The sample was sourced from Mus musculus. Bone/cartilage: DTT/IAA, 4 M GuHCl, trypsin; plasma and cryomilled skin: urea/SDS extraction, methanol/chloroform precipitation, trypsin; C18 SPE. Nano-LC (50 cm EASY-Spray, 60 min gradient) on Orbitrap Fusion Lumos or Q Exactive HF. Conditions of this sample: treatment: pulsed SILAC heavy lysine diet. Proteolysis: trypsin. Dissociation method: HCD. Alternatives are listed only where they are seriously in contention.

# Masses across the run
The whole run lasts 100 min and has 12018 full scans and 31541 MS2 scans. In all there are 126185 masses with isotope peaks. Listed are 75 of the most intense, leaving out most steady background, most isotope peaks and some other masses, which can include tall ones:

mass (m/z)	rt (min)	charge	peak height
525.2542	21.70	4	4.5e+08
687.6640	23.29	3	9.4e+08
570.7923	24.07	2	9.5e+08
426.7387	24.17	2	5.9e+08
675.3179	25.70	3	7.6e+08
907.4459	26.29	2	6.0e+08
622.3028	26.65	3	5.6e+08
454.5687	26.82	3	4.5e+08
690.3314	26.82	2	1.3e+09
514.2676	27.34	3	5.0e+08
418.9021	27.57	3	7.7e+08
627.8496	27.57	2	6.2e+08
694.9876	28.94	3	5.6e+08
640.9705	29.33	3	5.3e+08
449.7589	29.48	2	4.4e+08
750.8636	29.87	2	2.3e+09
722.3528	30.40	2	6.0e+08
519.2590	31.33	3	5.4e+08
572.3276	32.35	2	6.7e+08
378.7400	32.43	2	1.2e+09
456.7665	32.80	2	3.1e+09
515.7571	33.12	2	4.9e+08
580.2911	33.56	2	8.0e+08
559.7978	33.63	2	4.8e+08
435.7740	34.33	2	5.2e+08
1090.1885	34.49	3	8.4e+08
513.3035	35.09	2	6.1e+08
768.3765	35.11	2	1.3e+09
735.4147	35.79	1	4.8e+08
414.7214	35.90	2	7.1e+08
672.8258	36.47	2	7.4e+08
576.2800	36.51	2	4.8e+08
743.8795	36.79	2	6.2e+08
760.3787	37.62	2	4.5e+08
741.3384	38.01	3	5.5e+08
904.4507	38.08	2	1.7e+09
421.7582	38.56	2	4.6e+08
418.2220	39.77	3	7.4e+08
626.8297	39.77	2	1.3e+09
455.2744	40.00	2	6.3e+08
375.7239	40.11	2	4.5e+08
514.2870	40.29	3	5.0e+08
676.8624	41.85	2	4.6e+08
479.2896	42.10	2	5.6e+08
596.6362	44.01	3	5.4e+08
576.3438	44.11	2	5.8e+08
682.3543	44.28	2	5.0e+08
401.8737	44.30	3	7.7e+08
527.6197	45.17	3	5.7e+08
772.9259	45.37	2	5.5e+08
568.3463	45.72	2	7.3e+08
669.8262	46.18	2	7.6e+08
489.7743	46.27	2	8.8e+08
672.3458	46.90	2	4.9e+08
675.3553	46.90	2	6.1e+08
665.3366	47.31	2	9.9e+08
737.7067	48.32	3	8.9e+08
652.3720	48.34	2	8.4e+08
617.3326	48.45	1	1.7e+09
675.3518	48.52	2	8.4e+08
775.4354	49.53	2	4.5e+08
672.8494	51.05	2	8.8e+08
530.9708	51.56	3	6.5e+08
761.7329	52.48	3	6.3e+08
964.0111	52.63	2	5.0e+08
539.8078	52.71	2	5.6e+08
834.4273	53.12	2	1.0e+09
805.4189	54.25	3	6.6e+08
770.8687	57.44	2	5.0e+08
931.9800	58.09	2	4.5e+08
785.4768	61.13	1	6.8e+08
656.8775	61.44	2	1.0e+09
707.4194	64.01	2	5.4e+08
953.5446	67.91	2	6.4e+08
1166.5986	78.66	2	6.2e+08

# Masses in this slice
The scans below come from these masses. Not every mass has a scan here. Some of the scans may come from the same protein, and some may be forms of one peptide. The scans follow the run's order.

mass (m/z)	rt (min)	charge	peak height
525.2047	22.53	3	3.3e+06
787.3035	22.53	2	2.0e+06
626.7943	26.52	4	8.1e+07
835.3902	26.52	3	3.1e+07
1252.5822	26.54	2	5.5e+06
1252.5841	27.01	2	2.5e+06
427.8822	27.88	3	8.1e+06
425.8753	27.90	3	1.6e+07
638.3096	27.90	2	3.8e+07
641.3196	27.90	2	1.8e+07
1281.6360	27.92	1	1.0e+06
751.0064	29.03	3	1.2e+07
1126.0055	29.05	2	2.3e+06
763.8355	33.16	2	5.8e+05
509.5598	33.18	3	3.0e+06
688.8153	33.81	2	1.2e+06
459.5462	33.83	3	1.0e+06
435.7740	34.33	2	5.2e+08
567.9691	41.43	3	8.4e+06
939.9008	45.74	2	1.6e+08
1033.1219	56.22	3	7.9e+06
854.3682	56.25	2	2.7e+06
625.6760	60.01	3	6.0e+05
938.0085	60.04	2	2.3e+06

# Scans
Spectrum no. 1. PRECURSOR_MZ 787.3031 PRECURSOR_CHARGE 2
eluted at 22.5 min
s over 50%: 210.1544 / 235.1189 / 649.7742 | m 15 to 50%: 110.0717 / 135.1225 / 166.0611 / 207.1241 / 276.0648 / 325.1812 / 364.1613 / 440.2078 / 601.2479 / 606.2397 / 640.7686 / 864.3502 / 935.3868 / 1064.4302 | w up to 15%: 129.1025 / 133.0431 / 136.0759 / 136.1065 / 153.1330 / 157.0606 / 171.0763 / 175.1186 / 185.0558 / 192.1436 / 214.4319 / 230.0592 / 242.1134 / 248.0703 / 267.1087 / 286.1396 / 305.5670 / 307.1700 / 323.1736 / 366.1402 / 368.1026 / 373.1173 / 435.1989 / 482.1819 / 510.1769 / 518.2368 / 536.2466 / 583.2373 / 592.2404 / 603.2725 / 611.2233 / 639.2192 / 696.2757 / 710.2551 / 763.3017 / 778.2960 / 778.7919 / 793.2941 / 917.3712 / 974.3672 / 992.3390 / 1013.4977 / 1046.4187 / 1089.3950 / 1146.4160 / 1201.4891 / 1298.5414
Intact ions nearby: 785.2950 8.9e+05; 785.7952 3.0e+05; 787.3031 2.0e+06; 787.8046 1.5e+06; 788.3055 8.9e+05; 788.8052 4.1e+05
Possible sequences:
1. C[Carbamidomethyl]DPHEATC[Carbamidomethyl]YDDGK[Label:13C(6)] (0.99)
Protein: Fibronectin (Fn1, P11276)
Fragment matches: [(110.0717, "imm. H"), (133.0431, "a1"), (135.1225, "y1-H2O"), (136.0759, "imm. Y"), (136.1065, "y1-NH3"), (153.1330, "y1"), (192.1436, "y2-H2O"), (207.1241, "PH-CO internal"), (210.1544, "y2"), (235.1189, "PH internal"), (248.0703, "a2"), (267.1087, "HE internal"), (276.0648, "b2"), (307.1700, "y3-H2O"), (325.1812, "y3"), (364.1613, "PHE internal"), (373.1173, "b3"), (435.1989, "PHEA internal"), (440.2078, "y4"), (482.1819, "a4"), (510.1769, "b4"), (536.2466, "PHEAT internal"), (592.2404, "y10-H2O++"), (601.2479, "y10++"), (603.2725, "y5"), (611.2233, "a5"), (639.2192, "b5"), (640.7686, "y11-H2O++"), (649.7742, "y11++"), (696.2757, "PHEATC[Carbamidomethyl] internal"), (710.2551, "b6"), (763.3017, "y6"), (778.2960, "prec-H2O++"), (778.7919, "prec-NH3++"), (793.2941, "b7-H2O"), (864.3502, "y7"), (917.3712, "y8-H2O"), (935.3868, "y8"), (1046.4187, "y9-H2O"), (1064.4302, "y9"), (1201.4891, "y10"), (1298.5414, "y11")]

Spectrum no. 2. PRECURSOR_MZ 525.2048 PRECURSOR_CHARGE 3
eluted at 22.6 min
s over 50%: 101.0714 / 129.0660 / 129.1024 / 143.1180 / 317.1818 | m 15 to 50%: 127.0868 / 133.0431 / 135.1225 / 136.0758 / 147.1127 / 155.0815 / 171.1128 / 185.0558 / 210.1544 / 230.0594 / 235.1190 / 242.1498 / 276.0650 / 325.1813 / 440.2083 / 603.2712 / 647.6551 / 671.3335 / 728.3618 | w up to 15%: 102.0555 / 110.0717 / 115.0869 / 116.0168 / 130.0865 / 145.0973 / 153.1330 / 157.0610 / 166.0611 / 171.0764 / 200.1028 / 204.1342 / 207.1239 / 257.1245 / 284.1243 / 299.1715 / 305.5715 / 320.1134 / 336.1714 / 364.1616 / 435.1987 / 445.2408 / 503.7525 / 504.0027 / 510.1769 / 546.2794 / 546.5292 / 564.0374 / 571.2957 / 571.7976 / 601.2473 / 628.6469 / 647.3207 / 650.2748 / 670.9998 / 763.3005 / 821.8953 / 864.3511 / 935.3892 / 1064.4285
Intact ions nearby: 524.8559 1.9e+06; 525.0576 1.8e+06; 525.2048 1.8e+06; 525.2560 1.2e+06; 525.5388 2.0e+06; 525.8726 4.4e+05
Same neutral mass as scan 1, at another charge and at about the same time. Shared peaks include scan 1's y3, y4, y5, y6, y7, y8, y9 and y10++.
Possible sequences:
1. C[Carbamidomethyl]DPHEATC[Carbamidomethyl]YDDGK[Label:13C(6)] (0.99)
Protein: Fibronectin (Fn1, P11276)
Fragment matches: [(102.0555, "imm. E"), (110.0717, "imm. H"), (133.0431, "a1"), (135.1225, "y1-H2O"), (136.0758, "imm. Y"), (153.1330, "y1"), (210.1544, "y2"), (276.0650, "b2"), (320.1134, "b5++"), (325.1813, "y3"), (364.1616, "PHE internal"), (435.1987, "PHEA internal"), (440.2083, "y4"), (510.1769, "b4"), (601.2473, "y10++"), (603.2712, "y5"), (763.3005, "y6"), (864.3511, "y7"), (935.3892, "y8"), (1064.4285, "y9")]

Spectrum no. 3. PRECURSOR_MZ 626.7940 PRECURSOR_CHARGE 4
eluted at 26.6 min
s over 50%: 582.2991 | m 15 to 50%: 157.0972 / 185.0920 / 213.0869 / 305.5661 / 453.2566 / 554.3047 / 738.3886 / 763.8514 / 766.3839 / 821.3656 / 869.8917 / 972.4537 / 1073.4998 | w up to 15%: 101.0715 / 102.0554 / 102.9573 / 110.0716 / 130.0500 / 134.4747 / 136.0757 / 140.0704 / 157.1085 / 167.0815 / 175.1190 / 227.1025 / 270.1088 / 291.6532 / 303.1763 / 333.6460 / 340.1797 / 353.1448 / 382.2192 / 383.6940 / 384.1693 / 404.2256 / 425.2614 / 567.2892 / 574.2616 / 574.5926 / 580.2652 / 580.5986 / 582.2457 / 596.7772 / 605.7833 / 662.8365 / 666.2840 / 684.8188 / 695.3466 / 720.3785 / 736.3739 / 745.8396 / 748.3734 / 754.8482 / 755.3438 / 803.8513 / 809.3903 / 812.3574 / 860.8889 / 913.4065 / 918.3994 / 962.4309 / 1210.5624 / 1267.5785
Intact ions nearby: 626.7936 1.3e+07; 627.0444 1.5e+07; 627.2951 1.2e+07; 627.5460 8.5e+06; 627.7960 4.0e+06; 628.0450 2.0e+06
Possible sequences:
1. RPGAAEPSPDGTTGHTYNQYTQR (0.99)
Protein: Fibronectin (Fn1, P11276)
Fragment matches: [(101.0715, "imm. Q"), (102.0554, "imm. E"), (110.0716, "imm. H"), (136.0757, "imm. Y"), (157.0972, "PS-CO internal"), (157.1085, "y1-H2O"), (167.0815, "PS-H2O internal"), (175.1190, "y1"), (185.0920, "PS internal"), (213.0869, "PD internal"), (227.1025, "EP internal"), (270.1088, "PDG internal"), (291.6532, "b6++"), (303.1763, "y2"), (340.1797, "b7++"), (382.2192, "b4"), (383.6940, "b8++"), (404.2256, "y3"), (425.2614, "a5"), (453.2566, "b5"), (554.3047, "a6"), (567.2892, "y4"), (580.2652, "y15+++"), (580.5986, "y15+++ isotope"), (582.2991, "b6"), (596.7772, "y9-H2O++"), (605.7833, "y9++"), (684.8188, "y11++"), (695.3466, "y5"), (738.3886, "a8"), (748.3734, "b8-H2O"), (754.8482, "y13-H2O++"), (755.3438, "y13-NH3++"), (763.8514, "y13++"), (766.3839, "b8"), (809.3903, "y6"), (812.3574, "y14-H2O++"), (821.3656, "y14++"), (860.8889, "y15-H2O++"), (869.8917, "y15++"), (913.4065, "y16++"), (972.4537, "y7"), (1073.4998, "y8"), (1210.5624, "y9"), (1267.5785, "y10")]

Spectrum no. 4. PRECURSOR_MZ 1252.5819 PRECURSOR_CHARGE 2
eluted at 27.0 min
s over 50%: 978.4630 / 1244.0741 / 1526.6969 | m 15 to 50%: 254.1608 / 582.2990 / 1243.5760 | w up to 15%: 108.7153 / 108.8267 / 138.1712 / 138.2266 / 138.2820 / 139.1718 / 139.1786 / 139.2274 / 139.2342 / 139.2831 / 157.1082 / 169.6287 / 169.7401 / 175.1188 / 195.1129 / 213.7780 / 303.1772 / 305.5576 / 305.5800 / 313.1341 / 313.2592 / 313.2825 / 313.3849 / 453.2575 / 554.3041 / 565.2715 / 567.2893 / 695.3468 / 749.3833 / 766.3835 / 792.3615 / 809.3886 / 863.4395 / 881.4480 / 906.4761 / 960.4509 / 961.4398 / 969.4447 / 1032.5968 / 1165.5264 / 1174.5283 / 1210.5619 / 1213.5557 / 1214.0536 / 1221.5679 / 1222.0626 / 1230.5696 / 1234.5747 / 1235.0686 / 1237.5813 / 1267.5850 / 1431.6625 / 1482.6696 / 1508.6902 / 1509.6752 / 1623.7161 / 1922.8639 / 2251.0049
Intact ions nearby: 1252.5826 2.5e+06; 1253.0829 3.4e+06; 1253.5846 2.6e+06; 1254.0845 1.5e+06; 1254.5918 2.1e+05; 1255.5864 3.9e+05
The same neutral mass as scan 3, in a different charge state and at about the same time. Shared peaks include scan 3's b8, y1, y2, y4, y5, y6, y9 and y10.
Possible sequences:
1. RPGAAEPSPDGTTGHTYNQYTQR (0.99)
Protein: Fibronectin (Fn1, P11276)
Fragment matches: [(157.1082, "y1-H2O"), (175.1188, "y1"), (254.1608, "b2"), (303.1772, "y2"), (453.2575, "b5"), (554.3041, "a6"), (565.2715, "b6-NH3"), (567.2893, "y4"), (582.2990, "b6"), (695.3468, "y5"), (766.3835, "b8"), (792.3615, "y6-NH3"), (809.3886, "y6"), (863.4395, "b9"), (960.4509, "b10-H2O"), (961.4398, "b10-NH3"), (969.4447, "b19++"), (978.4630, "b10"), (1165.5264, "b22++"), (1174.5283, "y22++"), (1210.5619, "y9"), (1237.5813, "b13"), (1243.5760, "prec-H2O++"), (1244.0741, "prec-NH3++"), (1267.5850, "y10"), (1431.6625, "b15"), (1508.6902, "y13-H2O"), (1509.6752, "y13-NH3"), (1526.6969, "y13"), (1623.7161, "y14-H2O"), (1922.8639, "y17"), (2251.0049, "y21")]

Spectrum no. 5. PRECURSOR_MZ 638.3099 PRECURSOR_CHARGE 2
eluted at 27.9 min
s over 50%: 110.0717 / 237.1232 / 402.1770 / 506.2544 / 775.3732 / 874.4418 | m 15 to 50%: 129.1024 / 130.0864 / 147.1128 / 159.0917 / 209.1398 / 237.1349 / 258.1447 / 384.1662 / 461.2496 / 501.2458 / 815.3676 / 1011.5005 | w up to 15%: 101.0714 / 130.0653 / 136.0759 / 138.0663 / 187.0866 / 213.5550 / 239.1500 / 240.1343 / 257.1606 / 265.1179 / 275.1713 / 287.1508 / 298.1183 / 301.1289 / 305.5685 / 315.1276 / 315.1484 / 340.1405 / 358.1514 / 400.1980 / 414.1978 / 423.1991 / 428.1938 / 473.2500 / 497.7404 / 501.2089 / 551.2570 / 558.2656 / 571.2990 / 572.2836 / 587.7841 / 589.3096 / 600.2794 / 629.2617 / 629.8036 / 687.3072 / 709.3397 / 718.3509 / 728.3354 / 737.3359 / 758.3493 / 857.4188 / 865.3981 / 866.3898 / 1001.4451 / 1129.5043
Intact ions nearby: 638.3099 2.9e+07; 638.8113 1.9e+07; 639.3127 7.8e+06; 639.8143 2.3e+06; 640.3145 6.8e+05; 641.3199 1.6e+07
Possible sequences:
1. TYHVGEQWQK (0.99)
Protein: Fibronectin (Fn1, P11276)
Fragment matches: [(101.0714, "imm. Q"), (110.0717, "imm. H"), (129.1024, "y1-H2O"), (130.0864, "y1-NH3"), (136.0759, "imm. Y"), (147.1128, "y1"), (159.0917, "imm. W"), (209.1398, "HV-CO internal"), (237.1232, "a2"), (237.1349, "HV internal"), (257.1606, "y2-H2O"), (258.1447, "y2-NH3"), (265.1179, "b2"), (275.1713, "y2"), (287.1508, "QW-CO internal"), (301.1289, "YH internal"), (315.1276, "GEQ internal"), (315.1484, "QW internal"), (384.1662, "b3-H2O"), (400.1980, "YHV internal"), (402.1770, "b3"), (414.1978, "VGEQ internal"), (423.1991, "HVGE internal"), (461.2496, "y3"), (473.2500, "a4"), (497.7404, "y8-NH3++"), (501.2089, "GEQW internal"), (501.2458, "b4"), (506.2544, "y8++"), (558.2656, "b5"), (571.2990, "y4-H2O"), (572.2836, "y4-NH3"), (587.7841, "y9++"), (589.3096, "y4"), (687.3072, "b6"), (718.3509, "y5"), (758.3493, "y6-NH3"), (775.3732, "y6"), (815.3676, "b7"), (857.4188, "y7-NH3"), (874.4418, "y7"), (1001.4451, "b8"), (1011.5005, "y8"), (1129.5043, "b9")]

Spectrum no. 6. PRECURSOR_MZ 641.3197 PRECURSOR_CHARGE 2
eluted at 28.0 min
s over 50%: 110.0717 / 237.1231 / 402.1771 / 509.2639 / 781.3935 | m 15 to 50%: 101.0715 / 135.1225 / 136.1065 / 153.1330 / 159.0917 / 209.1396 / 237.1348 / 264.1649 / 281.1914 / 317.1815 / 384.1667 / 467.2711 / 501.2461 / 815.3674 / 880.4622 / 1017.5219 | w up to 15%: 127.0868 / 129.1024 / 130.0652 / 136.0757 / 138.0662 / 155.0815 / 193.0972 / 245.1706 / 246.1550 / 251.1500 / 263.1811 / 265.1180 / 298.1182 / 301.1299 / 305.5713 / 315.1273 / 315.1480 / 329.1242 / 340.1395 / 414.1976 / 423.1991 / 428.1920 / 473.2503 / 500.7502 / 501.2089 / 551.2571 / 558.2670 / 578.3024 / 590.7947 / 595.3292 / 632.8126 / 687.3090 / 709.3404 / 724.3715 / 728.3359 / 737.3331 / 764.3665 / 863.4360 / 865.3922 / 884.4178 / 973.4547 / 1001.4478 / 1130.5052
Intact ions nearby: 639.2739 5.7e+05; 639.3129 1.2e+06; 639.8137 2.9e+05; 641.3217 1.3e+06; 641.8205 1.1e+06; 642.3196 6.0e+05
Relative to scan 5, this peptide measures about 6.02 Da heavier. Shared peaks include scan 5's b2, b3, b4, b5, b6, b7 and b8. Moved by the same mass: scan 5's y1 to 153.1330, y2 to 281.1914, y3 to 467.2711, y4 to 595.3292, y5 to 724.3715.
Possible sequences:
1. TYHVGEQWQK[Label:13C(6)] (0.99)
Protein: Fibronectin (Fn1, P11276)
Fragment matches: [(101.0715, "imm. Q"), (110.0717, "imm. H"), (135.1225, "y1-H2O"), (136.0757, "imm. Y"), (136.1065, "y1-NH3"), (153.1330, "y1"), (159.0917, "imm. W"), (209.1396, "HV-CO internal"), (237.1231, "a2"), (237.1348, "HV internal"), (263.1811, "y2-H2O"), (264.1649, "y2-NH3"), (265.1180, "b2"), (281.1914, "y2"), (301.1299, "YH internal"), (315.1273, "GEQ internal"), (315.1480, "QW internal"), (384.1667, "b3-H2O"), (402.1771, "b3"), (414.1976, "VGEQ internal"), (423.1991, "HVGE internal"), (467.2711, "y3"), (473.2503, "a4"), (500.7502, "y8-NH3++"), (501.2089, "GEQW internal"), (501.2461, "b4"), (509.2639, "y8++"), (558.2670, "b5"), (578.3024, "y4-NH3"), (590.7947, "y9++"), (595.3292, "y4"), (632.8126, "prec-NH3++"), (687.3090, "b6"), (724.3715, "y5"), (764.3665, "y6-NH3"), (781.3935, "y6"), (815.3674, "b7"), (863.4360, "y7-NH3"), (880.4622, "y7"), (973.4547, "a8"), (1001.4478, "b8"), (1017.5219, "y8")]

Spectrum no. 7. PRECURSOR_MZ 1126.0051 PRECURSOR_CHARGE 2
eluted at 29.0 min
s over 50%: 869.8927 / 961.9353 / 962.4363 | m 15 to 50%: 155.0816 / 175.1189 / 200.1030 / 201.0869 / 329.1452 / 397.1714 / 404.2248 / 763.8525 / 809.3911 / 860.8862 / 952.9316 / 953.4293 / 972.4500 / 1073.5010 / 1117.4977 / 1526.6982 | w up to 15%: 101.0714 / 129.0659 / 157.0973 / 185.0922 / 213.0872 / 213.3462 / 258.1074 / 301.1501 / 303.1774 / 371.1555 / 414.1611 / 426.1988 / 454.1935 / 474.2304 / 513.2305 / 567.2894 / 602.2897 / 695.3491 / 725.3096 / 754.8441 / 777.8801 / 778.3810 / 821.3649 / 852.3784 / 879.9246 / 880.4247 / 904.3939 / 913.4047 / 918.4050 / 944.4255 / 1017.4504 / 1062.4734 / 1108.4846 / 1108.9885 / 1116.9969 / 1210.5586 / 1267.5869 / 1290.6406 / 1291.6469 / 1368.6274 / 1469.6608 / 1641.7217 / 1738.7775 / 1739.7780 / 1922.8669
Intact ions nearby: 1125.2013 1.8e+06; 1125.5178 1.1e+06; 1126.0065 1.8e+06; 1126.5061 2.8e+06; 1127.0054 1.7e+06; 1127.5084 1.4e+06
Relative to scan 3, this peptide measures about 253.15 Da lighter. Recurring here: that scan's y7, y8, y9, y10, y13++, y14++, y15++ and y16++. Shifted by that mass: that scan's b4 to 129.0659 (b2 here), b5 to 200.1030 (b3 here), b6 to 329.1452 (b4 here), b8 to 513.2305 (b6 here).
Possible sequences:
1. GAAEPSPDGTTGHTYNQYTQR (0.99)
Protein: Fibronectin (Fn1, P11276)
Fragment matches: [(101.0714, "a2"), (129.0659, "b2"), (157.0973, "PS-CO internal"), (175.1189, "y1"), (185.0922, "PS internal"), (200.1030, "b3"), (201.0869, "AE internal"), (213.0872, "PD internal"), (301.1501, "a4"), (303.1774, "y2"), (329.1452, "b4"), (371.1555, "PDGT internal"), (397.1714, "PSPD internal"), (404.2248, "y3"), (426.1988, "b5"), (454.1935, "PSPDG internal"), (513.2305, "b6"), (567.2894, "y4"), (695.3491, "y5"), (725.3096, "b8"), (754.8441, "y13-H2O++"), (763.8525, "y13++"), (809.3911, "y6"), (821.3649, "y14++"), (860.8862, "y15-H2O++"), (869.8927, "y15++"), (913.4047, "y16++"), (952.9316, "y17-H2O++"), (953.4293, "y17-NH3++"), (961.9353, "y17++"), (962.4363, "y17++ isotope"), (972.4500, "y7"), (1017.4504, "y18-H2O++"), (1073.5010, "y8"), (1116.9969, "prec-H2O++"), (1117.4977, "prec-NH3++"), (1210.5586, "y9"), (1267.5869, "y10"), (1368.6274, "y11"), (1526.6982, "y13"), (1641.7217, "y14"), (1738.7775, "y15"), (1739.7780, "y15 isotope"), (1922.8669, "y17")]

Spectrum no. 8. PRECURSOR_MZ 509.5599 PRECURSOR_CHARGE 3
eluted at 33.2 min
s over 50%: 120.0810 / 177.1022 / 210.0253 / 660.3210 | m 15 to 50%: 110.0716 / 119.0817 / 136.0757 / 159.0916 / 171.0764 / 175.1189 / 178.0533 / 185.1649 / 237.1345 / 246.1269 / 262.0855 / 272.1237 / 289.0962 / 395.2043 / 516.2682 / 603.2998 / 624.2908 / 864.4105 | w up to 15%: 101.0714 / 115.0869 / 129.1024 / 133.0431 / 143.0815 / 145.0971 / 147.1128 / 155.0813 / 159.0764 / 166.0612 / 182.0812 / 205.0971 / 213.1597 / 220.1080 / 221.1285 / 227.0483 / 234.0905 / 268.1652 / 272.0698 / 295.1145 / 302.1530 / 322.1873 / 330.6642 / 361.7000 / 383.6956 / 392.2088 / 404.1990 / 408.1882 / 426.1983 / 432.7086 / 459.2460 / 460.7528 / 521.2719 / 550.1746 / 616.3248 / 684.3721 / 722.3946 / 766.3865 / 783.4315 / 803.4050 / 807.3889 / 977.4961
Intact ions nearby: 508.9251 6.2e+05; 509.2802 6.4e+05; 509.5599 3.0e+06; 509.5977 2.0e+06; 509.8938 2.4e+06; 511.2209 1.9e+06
Possible sequences:
1. TC[Carbamidomethyl]QC[Carbamidomethyl]LGFGSGHFR (0.99)
Protein: Fibronectin (Fn1, P11276)
Fragment matches: [(101.0714, "imm. Q"), (110.0716, "imm. H"), (120.0810, "imm. F"), (133.0431, "imm. C(cam)"), (175.1189, "y1"), (234.0905, "a2"), (262.0855, "b2"), (302.1530, "y5++"), (322.1873, "y2"), (330.6642, "y6++"), (404.1990, "y7++"), (432.7086, "y8++"), (459.2460, "y3"), (516.2682, "y4"), (550.1746, "b4"), (603.2998, "y5"), (624.2908, "y11-H2O++"), (660.3210, "y6"), (807.3889, "y7"), (864.4105, "y8"), (977.4961, "y9")]

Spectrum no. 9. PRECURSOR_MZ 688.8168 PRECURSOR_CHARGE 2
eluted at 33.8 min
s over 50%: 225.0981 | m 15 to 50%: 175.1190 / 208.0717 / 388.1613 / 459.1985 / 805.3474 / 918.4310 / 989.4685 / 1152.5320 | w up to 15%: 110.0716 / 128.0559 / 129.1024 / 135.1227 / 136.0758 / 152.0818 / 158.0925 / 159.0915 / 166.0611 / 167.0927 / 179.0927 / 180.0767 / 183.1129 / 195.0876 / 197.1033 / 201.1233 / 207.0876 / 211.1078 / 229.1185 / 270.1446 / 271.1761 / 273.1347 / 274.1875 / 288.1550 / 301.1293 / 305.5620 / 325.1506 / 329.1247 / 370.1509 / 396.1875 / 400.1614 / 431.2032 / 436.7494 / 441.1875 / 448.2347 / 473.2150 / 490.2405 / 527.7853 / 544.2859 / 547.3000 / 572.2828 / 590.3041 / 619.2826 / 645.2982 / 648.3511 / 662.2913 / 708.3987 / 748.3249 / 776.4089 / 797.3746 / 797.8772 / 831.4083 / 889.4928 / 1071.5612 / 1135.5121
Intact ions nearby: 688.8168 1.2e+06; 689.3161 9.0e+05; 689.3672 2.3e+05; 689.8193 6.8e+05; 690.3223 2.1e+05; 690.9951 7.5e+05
Possible sequences:
1. SHYAIGEEWER (0.99)
Protein: Fibronectin (Fn1, P11276)
Fragment matches: [(110.0716, "imm. H"), (136.0758, "imm. Y"), (158.0925, "y1-NH3"), (159.0915, "imm. W"), (175.1190, "y1"), (197.1033, "a2"), (207.0876, "b2-H2O"), (225.0981, "b2"), (273.1347, "HY-CO internal"), (301.1293, "HY internal"), (370.1509, "b3-H2O"), (388.1613, "b3"), (431.2032, "a4"), (441.1875, "b4-H2O"), (459.1985, "b4"), (473.2150, "y3-NH3"), (490.2405, "y3"), (544.2859, "a5"), (572.2828, "b5"), (619.2826, "y4"), (645.2982, "y10++"), (748.3249, "y5"), (805.3474, "y6"), (918.4310, "y7"), (989.4685, "y8"), (1135.5121, "y9-NH3"), (1152.5320, "y9")]

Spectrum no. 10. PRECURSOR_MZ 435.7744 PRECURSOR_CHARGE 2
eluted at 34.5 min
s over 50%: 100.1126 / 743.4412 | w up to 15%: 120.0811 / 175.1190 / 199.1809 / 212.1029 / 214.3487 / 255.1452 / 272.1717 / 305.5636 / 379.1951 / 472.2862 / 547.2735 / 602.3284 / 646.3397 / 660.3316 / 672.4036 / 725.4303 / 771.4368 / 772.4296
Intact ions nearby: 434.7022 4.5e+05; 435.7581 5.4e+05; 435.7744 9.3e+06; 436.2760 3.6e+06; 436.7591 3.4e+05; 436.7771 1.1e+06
Possible sequences:
1. VQILLER (0.60)
2. none of these (0.40)
Protein: Family with sequence similarity 241, member A (Fam241a, A0A0H2UKC2), if the peptide is right
Fragment matches: [(175.1190, "y1")]

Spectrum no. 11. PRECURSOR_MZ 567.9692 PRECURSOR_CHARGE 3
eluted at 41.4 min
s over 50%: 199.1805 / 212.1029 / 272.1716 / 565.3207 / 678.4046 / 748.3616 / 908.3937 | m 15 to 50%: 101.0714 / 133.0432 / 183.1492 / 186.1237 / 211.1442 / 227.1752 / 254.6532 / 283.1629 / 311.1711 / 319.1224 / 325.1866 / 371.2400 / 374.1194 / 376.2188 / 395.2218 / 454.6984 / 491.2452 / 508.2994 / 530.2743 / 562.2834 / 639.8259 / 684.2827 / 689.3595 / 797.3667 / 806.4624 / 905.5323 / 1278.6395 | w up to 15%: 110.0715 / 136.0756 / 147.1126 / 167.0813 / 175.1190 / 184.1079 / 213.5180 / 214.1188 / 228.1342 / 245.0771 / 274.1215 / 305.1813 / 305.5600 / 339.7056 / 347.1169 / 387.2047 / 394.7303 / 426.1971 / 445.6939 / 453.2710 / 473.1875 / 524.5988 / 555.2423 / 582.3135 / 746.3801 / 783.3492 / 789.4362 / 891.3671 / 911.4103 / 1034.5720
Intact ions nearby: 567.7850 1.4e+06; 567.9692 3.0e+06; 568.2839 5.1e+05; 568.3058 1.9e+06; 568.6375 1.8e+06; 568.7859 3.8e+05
Possible sequences:
1. LPNVDEEVQIGHVPR (0.99)
Protein: Fibronectin (Fn1, P11276)
Fragment matches: [(101.0714, "imm. Q"), (110.0715, "imm. H"), (175.1190, "y1"), (183.1492, "a2"), (184.1079, "PN-CO internal"), (186.1237, "y3++"), (211.1442, "b2"), (212.1029, "PN internal"), (214.1188, "NV internal"), (228.1342, "VQ internal"), (245.0771, "DE internal"), (254.6532, "y4++"), (272.1716, "y2"), (283.1629, "y5++"), (311.1711, "PNV internal"), (325.1866, "b3"), (339.7056, "y6++"), (371.2400, "y3"), (374.1194, "DEE internal"), (395.2218, "y7-NH3++"), (426.1971, "PNVD internal"), (453.2710, "y8++"), (473.1875, "VDEE internal"), (508.2994, "y4"), (530.2743, "y14+++"), (555.2423, "PNVDE internal"), (565.3207, "y5"), (582.3135, "y10++"), (639.8259, "y11++"), (678.4046, "y6"), (684.2827, "PNVDEE internal"), (689.3595, "y12++"), (746.3801, "y13++"), (789.4362, "y7-NH3"), (797.3667, "b7"), (806.4624, "y7"), (905.5323, "y8"), (1034.5720, "y9"), (1278.6395, "y11")]

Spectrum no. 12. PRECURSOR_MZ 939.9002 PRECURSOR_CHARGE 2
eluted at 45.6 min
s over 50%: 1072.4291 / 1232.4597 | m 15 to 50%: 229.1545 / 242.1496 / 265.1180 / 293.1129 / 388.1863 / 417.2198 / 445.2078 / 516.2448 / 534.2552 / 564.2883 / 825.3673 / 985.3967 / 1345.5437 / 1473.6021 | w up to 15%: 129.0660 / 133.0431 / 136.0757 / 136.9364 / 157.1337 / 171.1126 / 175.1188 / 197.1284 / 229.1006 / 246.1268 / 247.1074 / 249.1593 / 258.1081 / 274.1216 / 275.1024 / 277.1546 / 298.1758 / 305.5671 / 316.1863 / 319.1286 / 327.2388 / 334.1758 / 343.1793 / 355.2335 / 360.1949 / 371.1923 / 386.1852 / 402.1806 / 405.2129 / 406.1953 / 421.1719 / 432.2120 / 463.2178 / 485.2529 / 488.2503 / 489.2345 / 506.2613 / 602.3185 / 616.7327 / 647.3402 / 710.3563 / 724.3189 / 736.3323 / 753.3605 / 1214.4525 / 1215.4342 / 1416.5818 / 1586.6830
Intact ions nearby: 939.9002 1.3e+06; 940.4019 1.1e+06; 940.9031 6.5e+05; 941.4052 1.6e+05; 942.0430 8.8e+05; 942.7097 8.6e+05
Possible sequences:
1. EYLGAIC[Carbamidomethyl]SC[Carbamidomethyl]TC[Carbamidomethyl]FGGQR (0.99)
Protein: Fibronectin (Fn1, P11276)
Fragment matches: [(129.0660, "GA internal"), (133.0431, "imm. C(cam)"), (136.0757, "imm. Y"), (171.1126, "LG internal"), (175.1188, "y1"), (242.1496, "LGA internal"), (246.1268, "IC[Carbamidomethyl]-CO internal"), (249.1593, "YL-CO internal"), (265.1180, "a2"), (274.1216, "IC[Carbamidomethyl] internal"), (275.1024, "b2-H2O"), (277.1546, "YL internal"), (293.1129, "b2"), (334.1758, "YLG internal"), (355.2335, "LGAI internal"), (360.1949, "y3"), (388.1863, "b3-H2O"), (402.1806, "GAIC[Carbamidomethyl] internal"), (405.2129, "YLGA internal"), (406.1953, "b3"), (417.2198, "y4"), (445.2078, "b4-H2O"), (463.2178, "b4"), (506.2613, "a5"), (516.2448, "b5-H2O"), (534.2552, "b5"), (564.2883, "y5"), (616.7327, "y10++"), (647.3402, "b6"), (724.3189, "y6"), (825.3673, "y7"), (985.3967, "y8"), (1072.4291, "y9"), (1214.4525, "y10-H2O"), (1215.4342, "y10-NH3"), (1232.4597, "y10"), (1345.5437, "y11"), (1416.5818, "y12"), (1473.6021, "y13"), (1586.6830, "y14")]

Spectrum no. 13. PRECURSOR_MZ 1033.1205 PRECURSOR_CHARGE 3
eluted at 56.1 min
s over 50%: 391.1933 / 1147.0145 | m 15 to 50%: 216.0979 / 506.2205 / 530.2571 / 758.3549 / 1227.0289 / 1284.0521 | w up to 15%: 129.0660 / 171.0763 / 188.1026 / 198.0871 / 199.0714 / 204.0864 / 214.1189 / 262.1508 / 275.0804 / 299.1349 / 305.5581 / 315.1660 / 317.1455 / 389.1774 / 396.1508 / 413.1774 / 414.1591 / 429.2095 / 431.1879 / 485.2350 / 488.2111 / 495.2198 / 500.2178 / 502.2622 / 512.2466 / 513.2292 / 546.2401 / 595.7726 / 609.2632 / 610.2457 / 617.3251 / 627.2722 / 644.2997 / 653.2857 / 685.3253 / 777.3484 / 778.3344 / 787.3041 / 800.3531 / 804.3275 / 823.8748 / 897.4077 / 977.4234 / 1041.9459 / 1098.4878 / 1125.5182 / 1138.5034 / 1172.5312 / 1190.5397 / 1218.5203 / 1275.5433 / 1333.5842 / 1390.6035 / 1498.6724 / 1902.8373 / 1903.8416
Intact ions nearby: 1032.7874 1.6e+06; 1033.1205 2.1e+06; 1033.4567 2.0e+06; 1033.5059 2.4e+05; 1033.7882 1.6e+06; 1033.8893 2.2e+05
Possible sequences:
1. TNTNVNC[Carbamidomethyl]PIEC[Carbamidomethyl]FMPLDVQADRDDSRE picked at isotope +1 (0.40)
2. none of these (0.60)
Protein: Fibronectin (Fn1, P11276), if the peptide is right
Fragment matches: [(188.1026, "a2"), (198.0871, "b2-H2O"), (199.0714, "b2-NH3"), (214.1189, "NV internal"), (216.0979, "b2"), (275.0804, "NC[Carbamidomethyl] internal"), (299.1349, "b3-H2O"), (315.1660, "TNV internal"), (317.1455, "b3"), (389.1774, "y6++"), (391.1933, "y3"), (413.1774, "b4-H2O"), (414.1591, "b4-NH3"), (429.2095, "NTNV internal"), (431.1879, "b4"), (488.2111, "y4-H2O"), (500.2178, "C[Carbamidomethyl]PIE internal"), (502.2622, "a5"), (506.2205, "y4"), (512.2466, "b5-H2O"), (513.2292, "b5-NH3"), (530.2571, "b5"), (546.2401, "y9++"), (595.7726, "y10++"), (627.2722, "b6-NH3"), (644.2997, "b6"), (653.2857, "y11++"), (758.3549, "y13++"), (777.3484, "y6"), (778.3344, "PIEC[Carbamidomethyl]FM internal"), (787.3041, "b7-NH3"), (804.3275, "b7"), (823.8748, "y14++"), (897.4077, "y15++"), (977.4234, "y16++"), (1041.9459, "y17++"), (1098.4878, "y18++"), (1138.5034, "y19-NH3++"), (1147.0145, "y19++"), (1172.5312, "y10-H2O"), (1190.5397, "y10"), (1218.5203, "y20-NH3++"), (1227.0289, "y20++"), (1275.5433, "y21-NH3++"), (1284.0521, "y21++"), (1333.5842, "y22++"), (1390.6035, "y23++"), (1498.6724, "y13-NH3")]

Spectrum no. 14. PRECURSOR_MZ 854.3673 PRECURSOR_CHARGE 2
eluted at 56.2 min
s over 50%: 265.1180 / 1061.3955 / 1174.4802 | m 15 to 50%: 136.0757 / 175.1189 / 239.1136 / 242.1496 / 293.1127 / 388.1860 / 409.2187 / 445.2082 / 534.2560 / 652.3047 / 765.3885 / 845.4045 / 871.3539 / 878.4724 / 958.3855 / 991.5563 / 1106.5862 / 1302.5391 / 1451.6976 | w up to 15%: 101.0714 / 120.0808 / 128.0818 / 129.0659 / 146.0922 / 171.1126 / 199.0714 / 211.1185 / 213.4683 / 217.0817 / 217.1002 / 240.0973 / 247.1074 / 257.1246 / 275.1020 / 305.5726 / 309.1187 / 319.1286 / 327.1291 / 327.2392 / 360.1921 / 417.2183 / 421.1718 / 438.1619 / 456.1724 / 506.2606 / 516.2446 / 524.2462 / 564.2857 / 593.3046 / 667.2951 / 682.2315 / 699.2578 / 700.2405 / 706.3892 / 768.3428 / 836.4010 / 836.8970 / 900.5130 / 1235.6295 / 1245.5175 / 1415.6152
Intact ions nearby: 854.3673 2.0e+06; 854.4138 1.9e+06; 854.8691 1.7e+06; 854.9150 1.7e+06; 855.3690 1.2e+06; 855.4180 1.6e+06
Against scan 12, the neutral mass is about 171.07 Da lighter. The peaks in common include scan 12's b2, b5, y1, y4 and y5. Shifted by that mass: that scan's y10 to 1061.3955, y11 to 1174.4802, y12 to 1245.5175, y13 to 1302.5391, y14 to 1415.6152.
Possible sequences:
1. EYLGAICSCTCFGGQR (0.99)
Protein: Fibronectin (Fn1, P11276)
Fragment matches: [(101.0714, "imm. Q"), (120.0808, "imm. F"), (129.0659, "GA internal"), (136.0757, "imm. Y"), (171.1126, "LG internal"), (175.1189, "y1"), (217.1002, "IC internal"), (242.1496, "LGA internal"), (265.1180, "a2"), (275.1020, "b2-H2O"), (293.1127, "b2"), (388.1860, "b3-H2O"), (417.2183, "y4"), (445.2082, "b4-H2O"), (506.2606, "a5"), (516.2446, "b5-H2O"), (534.2560, "b5"), (564.2857, "y5"), (667.2951, "y6"), (768.3428, "y7"), (871.3539, "y8"), (958.3855, "y9"), (1061.3955, "y10"), (1174.4802, "y11"), (1245.5175, "y12"), (1302.5391, "y13"), (1415.6152, "y14")]

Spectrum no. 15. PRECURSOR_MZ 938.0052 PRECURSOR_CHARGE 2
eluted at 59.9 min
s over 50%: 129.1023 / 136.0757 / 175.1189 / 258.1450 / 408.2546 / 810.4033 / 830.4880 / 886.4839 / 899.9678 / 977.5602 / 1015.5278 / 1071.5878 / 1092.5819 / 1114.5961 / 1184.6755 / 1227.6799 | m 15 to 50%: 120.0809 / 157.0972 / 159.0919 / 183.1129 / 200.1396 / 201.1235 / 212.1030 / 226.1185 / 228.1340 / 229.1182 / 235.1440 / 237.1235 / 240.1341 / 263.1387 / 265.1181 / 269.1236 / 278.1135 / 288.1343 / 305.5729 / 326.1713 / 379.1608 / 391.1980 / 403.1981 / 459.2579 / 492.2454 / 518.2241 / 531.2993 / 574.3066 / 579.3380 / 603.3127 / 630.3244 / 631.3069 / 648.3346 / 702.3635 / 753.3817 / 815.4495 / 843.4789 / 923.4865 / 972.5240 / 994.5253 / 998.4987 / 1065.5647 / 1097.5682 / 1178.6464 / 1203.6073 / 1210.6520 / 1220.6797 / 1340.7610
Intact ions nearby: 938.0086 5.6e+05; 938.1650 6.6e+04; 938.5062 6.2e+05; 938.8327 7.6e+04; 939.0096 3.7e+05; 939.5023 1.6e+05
Possible sequences:
1. GVTYNIIVEALQNQR[Deamidated]R (0.98)
Protein: Fibronectin (Fn1, P11276)
Fragment matches: [(129.1023, "a2"), (136.0757, "imm. Y"), (157.0972, "b2"), (175.1189, "y1"), (183.1129, "VT-H2O internal"), (200.1396, "NI-CO internal"), (201.1235, "VT internal"), (228.1340, "NI internal"), (229.1182, "VE internal"), (237.1235, "TY-CO internal"), (240.1341, "b3-H2O"), (258.1450, "b3"), (265.1181, "TY internal"), (278.1135, "YN internal"), (379.1608, "TYN internal"), (391.1980, "YNI internal"), (403.1981, "b4-H2O"), (492.2454, "TYNI internal"), (518.2241, "b5-NH3"), (574.3066, "y4"), (630.3244, "b6-H2O"), (631.3069, "b6-NH3"), (648.3346, "b6"), (702.3635, "y5"), (815.4495, "y6"), (886.4839, "y7"), (998.4987, "y8-NH3"), (1015.5278, "y8"), (1097.5682, "y9-NH3"), (1114.5961, "y9"), (1210.6520, "y10-NH3"), (1227.6799, "y10"), (1340.7610, "y11")]

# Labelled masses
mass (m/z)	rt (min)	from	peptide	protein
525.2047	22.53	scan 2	C[Carbamidomethyl]DPHEATC[Carbamidomethyl]YDDGK[Label:13C(6)]	Fn1
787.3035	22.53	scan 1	C[Carbamidomethyl]DPHEATC[Carbamidomethyl]YDDGK[Label:13C(6)]	Fn1
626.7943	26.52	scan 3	RPGAAEPSPDGTTGHTYNQYTQR	Fn1
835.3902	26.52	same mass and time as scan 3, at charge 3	RPGAAEPSPDGTTGHTYNQYTQR	Fn1
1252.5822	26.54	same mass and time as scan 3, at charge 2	RPGAAEPSPDGTTGHTYNQYTQR	Fn1
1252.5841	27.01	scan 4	RPGAAEPSPDGTTGHTYNQYTQR	Fn1
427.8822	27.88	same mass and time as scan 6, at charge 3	TYHVGEQWQK[Label:13C(6)]	Fn1
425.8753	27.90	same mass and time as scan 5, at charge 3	TYHVGEQWQK	Fn1
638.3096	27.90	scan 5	TYHVGEQWQK	Fn1
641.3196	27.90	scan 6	TYHVGEQWQK[Label:13C(6)]	Fn1
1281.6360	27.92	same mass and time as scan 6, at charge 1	TYHVGEQWQK[Label:13C(6)]	Fn1
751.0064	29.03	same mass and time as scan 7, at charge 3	GAAEPSPDGTTGHTYNQYTQR	Fn1
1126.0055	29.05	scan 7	GAAEPSPDGTTGHTYNQYTQR	Fn1
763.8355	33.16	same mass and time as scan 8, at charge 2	TC[Carbamidomethyl]QC[Carbamidomethyl]LGFGSGHFR	Fn1
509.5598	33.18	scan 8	TC[Carbamidomethyl]QC[Carbamidomethyl]LGFGSGHFR	Fn1
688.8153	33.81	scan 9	SHYAIGEEWER	Fn1
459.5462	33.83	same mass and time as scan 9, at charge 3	SHYAIGEEWER	Fn1
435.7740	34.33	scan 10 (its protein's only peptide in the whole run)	VQILLER (uncertain)	Fam241a, if the peptide is right (rests on one peptide)
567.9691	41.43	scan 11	LPNVDEEVQIGHVPR	Fn1
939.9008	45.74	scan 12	EYLGAIC[Carbamidomethyl]SC[Carbamidomethyl]TC[Carbamidomethyl]FGGQR	Fn1
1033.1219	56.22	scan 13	TNTNVNC[Carbamidomethyl]PIEC[Carbamidomethyl]FMPLDVQADRDDSRE picked at isotope +1 (only a guess)	Fn1, if the peptide is right
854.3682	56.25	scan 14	EYLGAICSCTCFGGQR	Fn1
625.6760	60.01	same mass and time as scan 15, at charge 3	GVTYNIIVEALQNQR[Deamidated]R	Fn1
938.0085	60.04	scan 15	GVTYNIIVEALQNQR[Deamidated]R	Fn1

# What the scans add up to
- Scans 1, 2, 3, 4, 5, 6, 7, 8, 9, 11, 12, 14 and 15: 9 peptides of Fibronectin (Fn1, P11276). These scans cover residues 2167-2181, 2255-2270, 2303-2313, 2322-2334, 2378-2416 and 2425-2447 of its 2477 residues. Scan 13 may belong here too.